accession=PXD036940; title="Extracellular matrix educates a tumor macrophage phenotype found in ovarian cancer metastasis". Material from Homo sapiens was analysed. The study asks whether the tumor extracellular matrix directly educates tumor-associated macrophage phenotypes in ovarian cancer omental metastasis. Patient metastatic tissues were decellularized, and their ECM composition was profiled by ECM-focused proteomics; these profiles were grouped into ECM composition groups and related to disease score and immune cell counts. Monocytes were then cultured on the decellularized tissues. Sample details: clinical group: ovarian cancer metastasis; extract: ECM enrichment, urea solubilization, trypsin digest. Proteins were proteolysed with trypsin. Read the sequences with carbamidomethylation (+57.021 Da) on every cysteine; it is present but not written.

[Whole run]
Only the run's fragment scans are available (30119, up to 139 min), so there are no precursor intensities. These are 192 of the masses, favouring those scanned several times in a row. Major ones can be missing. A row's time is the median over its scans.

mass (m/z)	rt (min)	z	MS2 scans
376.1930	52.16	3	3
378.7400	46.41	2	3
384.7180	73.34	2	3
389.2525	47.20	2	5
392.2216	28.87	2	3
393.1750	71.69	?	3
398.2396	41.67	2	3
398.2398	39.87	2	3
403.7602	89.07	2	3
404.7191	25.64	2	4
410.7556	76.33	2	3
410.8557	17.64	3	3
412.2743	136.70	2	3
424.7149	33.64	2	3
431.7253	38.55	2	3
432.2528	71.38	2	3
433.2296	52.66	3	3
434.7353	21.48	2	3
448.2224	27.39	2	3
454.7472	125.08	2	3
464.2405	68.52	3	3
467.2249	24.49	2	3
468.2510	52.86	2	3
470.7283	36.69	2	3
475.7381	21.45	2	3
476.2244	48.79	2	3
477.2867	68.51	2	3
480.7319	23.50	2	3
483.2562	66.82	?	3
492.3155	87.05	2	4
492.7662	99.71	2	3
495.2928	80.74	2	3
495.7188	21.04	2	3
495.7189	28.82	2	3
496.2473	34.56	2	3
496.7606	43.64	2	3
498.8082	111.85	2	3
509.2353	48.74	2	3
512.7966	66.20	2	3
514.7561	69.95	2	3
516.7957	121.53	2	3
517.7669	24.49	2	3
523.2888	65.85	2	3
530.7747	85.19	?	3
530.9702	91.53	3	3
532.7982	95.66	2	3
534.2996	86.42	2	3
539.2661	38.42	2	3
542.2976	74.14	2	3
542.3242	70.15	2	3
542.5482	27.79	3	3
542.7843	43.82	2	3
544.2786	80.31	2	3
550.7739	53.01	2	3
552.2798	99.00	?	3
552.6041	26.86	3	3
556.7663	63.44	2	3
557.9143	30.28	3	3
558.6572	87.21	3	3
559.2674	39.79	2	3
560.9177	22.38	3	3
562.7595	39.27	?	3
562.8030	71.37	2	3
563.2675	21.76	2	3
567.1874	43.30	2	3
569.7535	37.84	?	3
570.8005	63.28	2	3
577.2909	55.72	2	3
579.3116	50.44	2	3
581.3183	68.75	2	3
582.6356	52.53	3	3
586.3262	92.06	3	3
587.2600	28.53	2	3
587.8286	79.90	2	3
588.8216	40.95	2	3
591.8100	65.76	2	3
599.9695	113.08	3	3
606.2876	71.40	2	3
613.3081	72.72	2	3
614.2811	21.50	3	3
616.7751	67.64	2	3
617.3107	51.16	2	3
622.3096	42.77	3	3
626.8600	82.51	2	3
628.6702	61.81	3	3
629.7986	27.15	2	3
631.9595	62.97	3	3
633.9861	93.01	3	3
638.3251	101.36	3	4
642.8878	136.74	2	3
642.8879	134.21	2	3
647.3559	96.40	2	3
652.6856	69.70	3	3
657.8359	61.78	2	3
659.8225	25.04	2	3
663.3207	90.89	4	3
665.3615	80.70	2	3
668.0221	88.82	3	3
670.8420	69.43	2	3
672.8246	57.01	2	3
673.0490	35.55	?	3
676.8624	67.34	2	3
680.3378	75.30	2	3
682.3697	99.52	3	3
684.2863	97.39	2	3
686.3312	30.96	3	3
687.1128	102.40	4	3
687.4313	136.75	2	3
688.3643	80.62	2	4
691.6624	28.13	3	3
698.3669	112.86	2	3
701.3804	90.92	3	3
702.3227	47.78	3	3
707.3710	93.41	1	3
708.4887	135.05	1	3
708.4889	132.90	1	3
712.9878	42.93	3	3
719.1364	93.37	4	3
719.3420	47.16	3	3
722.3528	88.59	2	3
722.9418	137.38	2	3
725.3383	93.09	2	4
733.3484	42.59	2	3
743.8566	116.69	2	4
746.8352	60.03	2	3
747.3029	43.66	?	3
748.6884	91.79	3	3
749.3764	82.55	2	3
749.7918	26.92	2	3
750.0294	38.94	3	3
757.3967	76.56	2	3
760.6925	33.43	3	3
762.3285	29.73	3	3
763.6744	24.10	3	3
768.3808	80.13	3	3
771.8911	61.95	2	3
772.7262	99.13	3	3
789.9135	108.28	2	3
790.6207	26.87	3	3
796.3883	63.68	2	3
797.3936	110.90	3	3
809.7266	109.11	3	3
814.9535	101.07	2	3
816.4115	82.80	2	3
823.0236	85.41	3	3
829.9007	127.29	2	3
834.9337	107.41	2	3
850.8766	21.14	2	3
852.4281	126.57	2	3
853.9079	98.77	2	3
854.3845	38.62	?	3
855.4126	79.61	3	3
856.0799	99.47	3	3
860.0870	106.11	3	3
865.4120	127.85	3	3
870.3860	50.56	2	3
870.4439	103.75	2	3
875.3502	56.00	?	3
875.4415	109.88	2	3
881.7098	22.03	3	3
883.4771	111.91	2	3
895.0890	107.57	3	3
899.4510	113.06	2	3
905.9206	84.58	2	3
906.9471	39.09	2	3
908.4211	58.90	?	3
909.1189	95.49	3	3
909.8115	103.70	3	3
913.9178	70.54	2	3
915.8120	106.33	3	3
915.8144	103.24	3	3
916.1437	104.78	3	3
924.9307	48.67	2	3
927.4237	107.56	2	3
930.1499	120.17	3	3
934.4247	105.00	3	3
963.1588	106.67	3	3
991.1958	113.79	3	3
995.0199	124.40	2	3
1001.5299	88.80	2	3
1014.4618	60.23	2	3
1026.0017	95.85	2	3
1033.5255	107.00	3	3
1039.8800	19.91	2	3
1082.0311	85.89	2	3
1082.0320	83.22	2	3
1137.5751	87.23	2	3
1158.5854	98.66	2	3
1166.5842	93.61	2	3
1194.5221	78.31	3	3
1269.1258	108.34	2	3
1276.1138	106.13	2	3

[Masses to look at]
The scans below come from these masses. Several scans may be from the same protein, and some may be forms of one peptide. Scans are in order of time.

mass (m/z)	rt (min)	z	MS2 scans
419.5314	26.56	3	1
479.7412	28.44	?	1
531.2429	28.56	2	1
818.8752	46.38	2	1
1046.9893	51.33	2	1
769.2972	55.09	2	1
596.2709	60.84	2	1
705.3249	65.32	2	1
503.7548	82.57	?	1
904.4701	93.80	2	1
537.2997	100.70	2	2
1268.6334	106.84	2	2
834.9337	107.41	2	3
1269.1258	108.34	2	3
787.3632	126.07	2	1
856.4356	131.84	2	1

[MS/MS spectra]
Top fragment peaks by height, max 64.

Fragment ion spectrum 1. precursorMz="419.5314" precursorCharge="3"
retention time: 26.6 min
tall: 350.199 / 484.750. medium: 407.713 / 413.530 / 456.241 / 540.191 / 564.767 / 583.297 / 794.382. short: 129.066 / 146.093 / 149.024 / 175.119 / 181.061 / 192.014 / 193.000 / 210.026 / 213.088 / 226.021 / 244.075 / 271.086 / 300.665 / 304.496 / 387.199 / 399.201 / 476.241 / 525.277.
Labelled peaks: [(175.119, "y1+"), (387.199, "y3+"), (300.665, "y5++"), (350.199, "y6++"), (407.713, "y7++"), (456.241, "y8++"), (304.496, "y8+++"), (484.750, "y9++"), (564.767, "y10++"), (583.297, "y5-NH3+"), (399.201, "y7-NH3++"), (476.241, "y9-NH3++"), (271.086, "b2-H2O+"), (540.191, "b5-H2O+"), (413.530, "p-H2O+++"), (213.088, "internal PD"), (525.277, "internal PDVGR")]
ID: QCGPDVGRPDR
How sure: firm
Other candidates: nothing close
Protein: Transgelin (TAGLN, Q01995)

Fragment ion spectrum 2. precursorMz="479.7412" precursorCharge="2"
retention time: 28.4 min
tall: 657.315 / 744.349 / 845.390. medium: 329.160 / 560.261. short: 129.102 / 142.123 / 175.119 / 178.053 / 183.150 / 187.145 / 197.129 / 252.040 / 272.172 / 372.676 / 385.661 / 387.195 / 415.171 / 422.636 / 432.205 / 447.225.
Labelled peaks: [(175.119, "y1+"), (272.172, "y2+"), (432.205, "y3+"), (560.261, "y4+"), (657.315, "y5+"), (329.160, "y5++"), (744.349, "y6+"), (372.676, "y6++"), (845.390, "y7+"), (197.129, "b2-H2O+"), (187.145, "a2+")]
ID: ITSPQCPR
How sure: firm
Other candidates: nothing close
Protein: Stabilin-1 (STAB1, Q9NY15)

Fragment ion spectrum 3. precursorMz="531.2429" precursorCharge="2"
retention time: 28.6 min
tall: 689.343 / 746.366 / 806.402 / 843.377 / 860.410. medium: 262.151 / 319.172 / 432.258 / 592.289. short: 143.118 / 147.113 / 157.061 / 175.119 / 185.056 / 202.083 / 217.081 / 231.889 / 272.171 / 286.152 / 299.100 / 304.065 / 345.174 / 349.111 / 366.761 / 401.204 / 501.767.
Labelled peaks: [(175.119, "y1+"), (262.151, "y2+"), (319.172, "y3+"), (432.258, "y4+"), (592.289, "y5+"), (689.343, "y6+"), (345.174, "y6++"), (746.366, "y7+"), (860.410, "y8+"), (202.083, "b2+"), (843.377, "y8-NH3+"), (185.056, "b2-NH3+"), (299.100, "b3-NH3+")]
ID: SNNGPCLGSR
How sure: firm
Other candidates: nothing close
Protein: Long-chain-fatty-acid--CoA ligase 1 (ACSL1, P33121)

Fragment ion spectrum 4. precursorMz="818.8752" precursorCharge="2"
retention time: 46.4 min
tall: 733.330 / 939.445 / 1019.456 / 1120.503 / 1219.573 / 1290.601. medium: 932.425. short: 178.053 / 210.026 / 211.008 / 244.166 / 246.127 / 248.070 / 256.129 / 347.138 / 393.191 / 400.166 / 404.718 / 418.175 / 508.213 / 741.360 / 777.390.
Labelled peaks: [(393.191, "y3+"), (508.213, "y4+"), (733.330, "y6+"), (932.425, "y8+"), (1019.456, "y9+"), (1120.503, "y10+"), (1219.573, "y11+"), (1290.601, "y12+"), (248.070, "b2+"), (347.138, "b3+"), (418.175, "b4+"), (400.166, "b4-H2O+")]
ID: SCVAVTSAQPQN(+0.98)MSR
How sure: good
Other candidates: SCVAVTSAQPQ(+0.98)NMSR [speculative]
Protein: Plexin-B2 (PLXNB2, O15031)

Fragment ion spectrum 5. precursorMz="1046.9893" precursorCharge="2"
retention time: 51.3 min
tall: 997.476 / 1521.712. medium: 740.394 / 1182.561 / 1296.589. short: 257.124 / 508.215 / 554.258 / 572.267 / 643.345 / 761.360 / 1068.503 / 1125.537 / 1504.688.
Labelled peaks: [(643.345, "y5+"), (740.394, "y6+"), (997.476, "y8+"), (1125.537, "y10+"), (1182.561, "y11+"), (1296.589, "y12+"), (1521.712, "y14+"), (761.360, "y14++"), (572.267, "b5+"), (1504.688, "y14-NH3+"), (554.258, "b5-H2O+"), (257.124, "internal QQ")]
ID: SVQQEPQNGGAPCPPLEER
How sure: good
Other candidates: nothing close
Protein: Somatomedin-B and thrombospondin type-1 domain-containing protein (SBSPON, Q8IVN8)

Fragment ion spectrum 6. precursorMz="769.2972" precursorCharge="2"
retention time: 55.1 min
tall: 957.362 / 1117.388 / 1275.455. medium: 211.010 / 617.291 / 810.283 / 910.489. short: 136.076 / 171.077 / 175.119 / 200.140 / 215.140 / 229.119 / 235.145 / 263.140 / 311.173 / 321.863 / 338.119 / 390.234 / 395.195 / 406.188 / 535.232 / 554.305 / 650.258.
Labelled peaks: [(175.119, "y1+"), (406.188, "y3+"), (535.232, "y4+"), (650.258, "y5+"), (810.283, "y6+"), (957.362, "y7+"), (1117.388, "y8+"), (1275.455, "y10+"), (263.140, "b2+"), (235.145, "a2+"), (136.076, "Y immonium")]
ID: VYGTCFCDQ(+0.98)ACR
How sure: firm
Other candidates: nothing close
Protein: Somatomedin-B and thrombospondin type-1 domain-containing protein (SBSPON, Q8IVN8)

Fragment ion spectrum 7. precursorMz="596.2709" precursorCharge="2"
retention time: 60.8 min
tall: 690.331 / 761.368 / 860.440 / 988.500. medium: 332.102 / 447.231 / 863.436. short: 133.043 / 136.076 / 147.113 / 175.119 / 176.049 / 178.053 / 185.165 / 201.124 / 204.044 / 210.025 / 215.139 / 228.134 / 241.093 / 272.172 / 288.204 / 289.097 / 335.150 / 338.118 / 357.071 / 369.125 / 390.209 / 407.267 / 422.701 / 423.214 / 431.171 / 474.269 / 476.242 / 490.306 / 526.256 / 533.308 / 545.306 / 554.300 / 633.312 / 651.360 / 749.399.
Labelled peaks: [(175.119, "y1+"), (390.209, "y3+"), (447.231, "y4+"), (633.312, "y5+"), (690.331, "y6+"), (761.368, "y7+"), (860.440, "y8+"), (988.500, "y9+"), (204.044, "b1+"), (332.102, "b2+"), (431.171, "b3+"), (176.049, "a1+"), (228.134, "internal QV"), (133.043, "C(cam) immonium")]
ID: (+43.01)-CQVAGWGSQR
How sure: good
Other candidates: nothing close
Protein: Azurocidin (AZU1, P20160)

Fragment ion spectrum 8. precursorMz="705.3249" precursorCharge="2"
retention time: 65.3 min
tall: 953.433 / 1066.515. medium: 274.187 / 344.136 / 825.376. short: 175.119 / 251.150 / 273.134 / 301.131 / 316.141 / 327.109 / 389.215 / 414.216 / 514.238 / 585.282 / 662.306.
Labelled peaks: [(175.119, "y1+"), (274.187, "y2+"), (389.215, "y3+"), (662.306, "y6+"), (825.376, "y7+"), (953.433, "y9+"), (1066.515, "y10+"), (344.136, "b2+"), (514.238, "b4+"), (585.282, "b5+"), (316.141, "a2+"), (251.150, "internal HL")]
ID: (+43.01)-YHLGAYTGDDVR
How sure: good
Other candidates: nothing close
Protein: Tryptase beta-2 (TPSB2, P20231) (or a close relative)

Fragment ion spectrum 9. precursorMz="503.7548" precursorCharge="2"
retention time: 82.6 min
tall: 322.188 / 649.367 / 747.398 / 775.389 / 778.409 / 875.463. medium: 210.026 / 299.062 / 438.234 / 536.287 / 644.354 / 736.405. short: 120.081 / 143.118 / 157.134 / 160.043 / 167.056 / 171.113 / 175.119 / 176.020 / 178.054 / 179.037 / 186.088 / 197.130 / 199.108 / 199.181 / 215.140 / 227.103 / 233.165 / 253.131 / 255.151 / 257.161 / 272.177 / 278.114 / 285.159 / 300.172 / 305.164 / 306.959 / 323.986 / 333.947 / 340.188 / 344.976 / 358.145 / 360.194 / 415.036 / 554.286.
Labelled peaks: [(175.119, "y1+"), (322.188, "y2+"), (536.287, "y4+"), (649.367, "y5+"), (778.409, "y6+"), (875.463, "y7+"), (438.234, "y7++"), (358.145, "b3+"), (305.164, "y2-NH3+"), (199.108, "internal PE-CO"), (227.103, "internal PE"), (340.188, "internal PEL"), (554.286, "internal PELVD"), (120.081, "F immonium")]
ID: MPELVDFR
How sure: firm
Other candidates: nothing close
Protein: Long-chain-fatty-acid--CoA ligase 1 (ACSL1, P33121)

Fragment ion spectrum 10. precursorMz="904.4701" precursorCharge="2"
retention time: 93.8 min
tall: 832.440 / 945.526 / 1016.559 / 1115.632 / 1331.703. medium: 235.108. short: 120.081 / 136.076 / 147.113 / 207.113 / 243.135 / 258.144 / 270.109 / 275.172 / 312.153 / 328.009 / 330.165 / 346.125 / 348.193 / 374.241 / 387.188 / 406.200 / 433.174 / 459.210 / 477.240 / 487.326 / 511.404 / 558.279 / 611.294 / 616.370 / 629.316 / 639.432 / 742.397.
Labelled peaks: [(147.113, "y1+"), (275.172, "y2+"), (374.241, "y3+"), (487.326, "y4+"), (616.370, "y5+"), (832.440, "y7+"), (945.526, "y8+"), (1016.559, "y9+"), (1115.632, "y10+"), (1331.703, "y12+"), (235.108, "b2+"), (348.193, "b3+"), (477.240, "b4+"), (258.144, "y2-NH3+"), (207.113, "a2+"), (243.135, "internal LE"), (312.153, "internal LES-H2O"), (330.165, "internal LES"), (346.125, "internal ESE"), (387.188, "internal SEVA"), (406.200, "internal YLE"), (459.210, "internal LESE"), (136.076, "Y immonium")]
ID: AYLESEVAISEELVQK
How sure: firm
Other candidates: nothing close
Protein: Reticulon-4 (RTN4, Q9NQC3)

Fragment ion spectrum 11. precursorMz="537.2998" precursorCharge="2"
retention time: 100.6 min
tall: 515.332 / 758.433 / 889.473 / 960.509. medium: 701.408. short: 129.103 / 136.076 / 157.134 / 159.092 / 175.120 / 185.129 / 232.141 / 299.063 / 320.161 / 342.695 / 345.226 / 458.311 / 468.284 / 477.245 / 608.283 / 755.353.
Labelled peaks: [(175.120, "y1+"), (232.141, "y2+"), (345.226, "y3+"), (458.311, "y4+"), (515.332, "y5+"), (701.408, "y6+"), (758.433, "y7+"), (889.473, "y8+"), (960.509, "y9+"), (185.129, "b2+"), (342.695, "y6-NH3++"), (157.134, "a2+"), (159.092, "W immonium")]
ID: LAMGWGLLGR
How sure: firm
Other candidates: nothing close
Protein: Neutrophil elastase (ELANE, P08246)

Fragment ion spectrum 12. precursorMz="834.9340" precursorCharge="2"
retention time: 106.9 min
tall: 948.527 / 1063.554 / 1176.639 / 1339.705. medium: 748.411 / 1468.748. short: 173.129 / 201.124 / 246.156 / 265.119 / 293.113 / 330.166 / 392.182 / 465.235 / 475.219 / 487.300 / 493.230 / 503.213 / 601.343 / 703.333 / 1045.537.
Labelled peaks: [(246.156, "y2+"), (487.300, "y4+"), (601.343, "y5+"), (748.411, "y6+"), (948.527, "y8+"), (1063.554, "y9+"), (1176.639, "y10+"), (1339.705, "y11+"), (1468.748, "y12+"), (201.124, "b2+"), (330.166, "b3+"), (493.230, "b4+"), (1045.537, "y9-H2O+"), (475.219, "b4-H2O+"), (703.333, "b6-H2O+"), (173.129, "a2+"), (465.235, "a4+"), (265.119, "internal EY-CO"), (293.113, "internal EY"), (392.182, "internal YLD")]
ID: SLEYLDLSFNQIAR
How sure: firm
Other candidates: nothing close
Protein: Lumican (LUM, P51884)

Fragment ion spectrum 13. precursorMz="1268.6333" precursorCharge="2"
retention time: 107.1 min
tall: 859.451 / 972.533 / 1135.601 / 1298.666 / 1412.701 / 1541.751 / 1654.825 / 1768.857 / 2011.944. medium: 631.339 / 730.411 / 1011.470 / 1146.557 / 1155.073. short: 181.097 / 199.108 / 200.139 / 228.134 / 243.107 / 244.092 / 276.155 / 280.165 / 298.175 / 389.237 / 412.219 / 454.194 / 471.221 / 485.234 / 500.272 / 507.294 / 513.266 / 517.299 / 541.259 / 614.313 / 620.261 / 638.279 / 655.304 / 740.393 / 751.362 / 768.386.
Labelled peaks: [(276.155, "y2+"), (389.237, "y3+"), (517.299, "y4+"), (631.339, "y5+"), (730.411, "y6+"), (859.451, "y7+"), (972.533, "y8+"), (1135.601, "y9+"), (1298.666, "y10+"), (1412.701, "y11+"), (1541.751, "y12+"), (1654.825, "y13+"), (1768.857, "y14+"), (2011.944, "y16+"), (1155.073, "y19++"), (228.134, "b2+"), (768.386, "b7+"), (500.272, "y4-NH3+"), (614.313, "y5-NH3+"), (1146.557, "y19-NH3++"), (507.294, "b5-H2O+"), (751.362, "b7-NH3+"), (200.139, "a2+"), (740.393, "a7+"), (181.097, "internal PT-H2O"), (199.108, "internal PT"), (243.107, "internal NQ"), (244.092, "internal NE"), (280.165, "internal PTV-H2O"), (298.175, "internal PTV"), (412.219, "internal PTVN"), (471.221, "internal NENL"), (485.234, "internal NQLE"), (541.259, "internal PTVNE"), (655.304, "internal PTVNEN")]
ID: NIPTVNENLENYYLEVNQLEK
How sure: firm
Other candidates: nothing close
Protein: Lumican (LUM, P51884)

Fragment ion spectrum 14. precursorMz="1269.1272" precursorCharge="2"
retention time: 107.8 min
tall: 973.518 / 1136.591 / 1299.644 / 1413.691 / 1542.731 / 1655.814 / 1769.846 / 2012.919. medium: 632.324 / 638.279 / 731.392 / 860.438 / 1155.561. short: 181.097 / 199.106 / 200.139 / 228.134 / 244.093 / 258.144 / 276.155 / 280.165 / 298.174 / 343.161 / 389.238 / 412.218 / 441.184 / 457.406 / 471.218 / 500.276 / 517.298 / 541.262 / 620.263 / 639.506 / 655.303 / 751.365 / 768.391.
Relative to scan 13, the neutral mass is about 0.99 Da heavier. Shared peaks include scan 13's b2+, b7+, y2+, y3+ and y4+. Shifted by that mass: that scan's y5+ to 632.324, y6+ to 731.392, y7+ to 860.438, y8+ to 973.518, y9+ to 1136.591.
Labelled peaks: [(276.155, "y2+"), (389.238, "y3+"), (517.298, "y4+"), (632.324, "y5+"), (731.392, "y6+"), (860.438, "y7+"), (973.518, "y8+"), (1136.591, "y9+"), (1299.644, "y10+"), (1413.691, "y11+"), (1542.731, "y12+"), (1655.814, "y13+"), (1769.846, "y14+"), (1155.561, "y19++"), (228.134, "b2+"), (768.391, "b7+"), (258.144, "y2-H2O+"), (500.276, "y4-NH3+"), (751.365, "b7-NH3+"), (200.139, "a2+"), (181.097, "internal PT-H2O"), (199.106, "internal PT"), (244.093, "internal NE"), (280.165, "internal PTV-H2O"), (298.174, "internal PTV"), (343.161, "internal VNE"), (412.218, "internal PTVN"), (471.218, "internal NENL"), (541.262, "internal PTVNE"), (655.303, "internal PTVNEN")]
ID: NIPTVNENLENYYLEVN(+0.98)QLEK
How sure: good
Other candidates: nothing close
Protein: Lumican (LUM, P51884)

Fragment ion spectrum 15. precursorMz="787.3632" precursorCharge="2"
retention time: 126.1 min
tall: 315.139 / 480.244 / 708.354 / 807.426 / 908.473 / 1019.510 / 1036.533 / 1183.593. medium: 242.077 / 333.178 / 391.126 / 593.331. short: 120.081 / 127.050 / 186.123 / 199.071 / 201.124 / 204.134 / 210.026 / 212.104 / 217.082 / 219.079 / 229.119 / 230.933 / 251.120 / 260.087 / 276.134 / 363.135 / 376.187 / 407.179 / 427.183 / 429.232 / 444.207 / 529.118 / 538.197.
Labelled peaks: [(204.134, "y2+"), (333.178, "y3+"), (480.244, "y4+"), (593.331, "y5+"), (708.354, "y6+"), (807.426, "y7+"), (908.473, "y8+"), (1036.533, "y9+"), (1183.593, "y10+"), (260.087, "b2+"), (391.126, "b3+"), (538.197, "b4+"), (186.123, "y2-H2O+"), (1019.510, "y9-NH3+"), (242.077, "b2-H2O+"), (363.135, "a3+"), (201.124, "internal TV"), (229.119, "internal DL"), (276.134, "internal FQ"), (376.187, "internal DLF"), (429.232, "internal TVDL"), (444.207, "internal QTVD"), (120.081, "F immonium")]
ID: (+43.01)-TDMFQTVDLFEGK
How sure: good
Other candidates: nothing close
Protein: Transgelin (TAGLN, Q01995)

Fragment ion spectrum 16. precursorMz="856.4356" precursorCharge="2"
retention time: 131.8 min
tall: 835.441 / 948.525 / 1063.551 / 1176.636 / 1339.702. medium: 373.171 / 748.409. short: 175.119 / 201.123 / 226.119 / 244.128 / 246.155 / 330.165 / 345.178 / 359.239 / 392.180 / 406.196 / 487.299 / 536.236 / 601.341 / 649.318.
Compared with scan 12, this peptide measures about 43.00 Da heavier. The peaks in common include that scan's y2+, y4+, y5+, y6+, y8+, y9+, y10+ and y11+. Moved by the same mass: scan 12's b2+ to 244.128, b3+ to 373.171, b4+ to 536.236.
Labelled peaks: [(175.119, "y1+"), (246.155, "y2+"), (359.239, "y3+"), (487.299, "y4+"), (601.341, "y5+"), (748.409, "y6+"), (835.441, "y7+"), (948.525, "y8+"), (1063.551, "y9+"), (1176.636, "y10+"), (1339.702, "y11+"), (244.128, "b2+"), (373.171, "b3+"), (536.236, "b4+"), (649.318, "b5+"), (226.119, "b2-H2O+"), (345.178, "a3+"), (201.123, "internal LS"), (392.180, "internal YLD"), (406.196, "internal LEY")]
ID: (+43.01)-SLEYLDLSFNQIAR
How sure: good
Other candidates: nothing close
Protein: Lumican (LUM, P51884)

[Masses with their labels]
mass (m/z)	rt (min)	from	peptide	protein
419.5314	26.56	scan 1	QCGPDVGRPDR	TAGLN
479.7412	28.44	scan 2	ITSPQCPR	STAB1
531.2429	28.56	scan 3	SNNGPCLGSR	ACSL1
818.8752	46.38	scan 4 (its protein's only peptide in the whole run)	SCVAVTSAQPQN(+0.98)MSR (site uncertain)	PLXNB2 (rests on one peptide)
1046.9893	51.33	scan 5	SVQQEPQNGGAPCPPLEER	SBSPON
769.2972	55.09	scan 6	VYGTCFCDQ(+0.98)ACR	SBSPON
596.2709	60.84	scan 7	(+43.01)-CQVAGWGSQR	AZU1
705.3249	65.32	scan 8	(+43.01)-YHLGAYTGDDVR	TPSB2 (or a close relative)
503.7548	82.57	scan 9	MPELVDFR	ACSL1
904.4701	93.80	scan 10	AYLESEVAISEELVQK	RTN4
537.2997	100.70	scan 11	LAMGWGLLGR	ELANE
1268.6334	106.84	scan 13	NIPTVNENLENYYLEVNQLEK	LUM
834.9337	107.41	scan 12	SLEYLDLSFNQIAR	LUM
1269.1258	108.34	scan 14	NIPTVNENLENYYLEVN(+0.98)QLEK	LUM
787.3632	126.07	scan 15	(+43.01)-TDMFQTVDLFEGK	TAGLN
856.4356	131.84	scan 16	(+43.01)-SLEYLDLSFNQIAR	LUM

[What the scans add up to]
- Scans 1 and 15: 2 peptides of Transgelin (TAGLN, Q01995). These scans cover residues 37-47 and 109-121 of its 201 residues.
- Scans 3 and 9: 2 peptides of Long-chain-fatty-acid--CoA ligase 1 (ACSL1, P33121). These scans cover residues 12-19 and 103-112 of its 698 residues.
- Scans 5 and 6: 2 peptides of Somatomedin-B and thrombospondin type-1 domain-containing protein (SBSPON, Q8IVN8). These scans cover residues 46-57 and 100-118 of its 264 residues.
- Scans 12, 13, 14 and 16: 2 peptides of Lumican (LUM, P51884). These scans cover residues 185-198 and 268-288 of its 338 residues.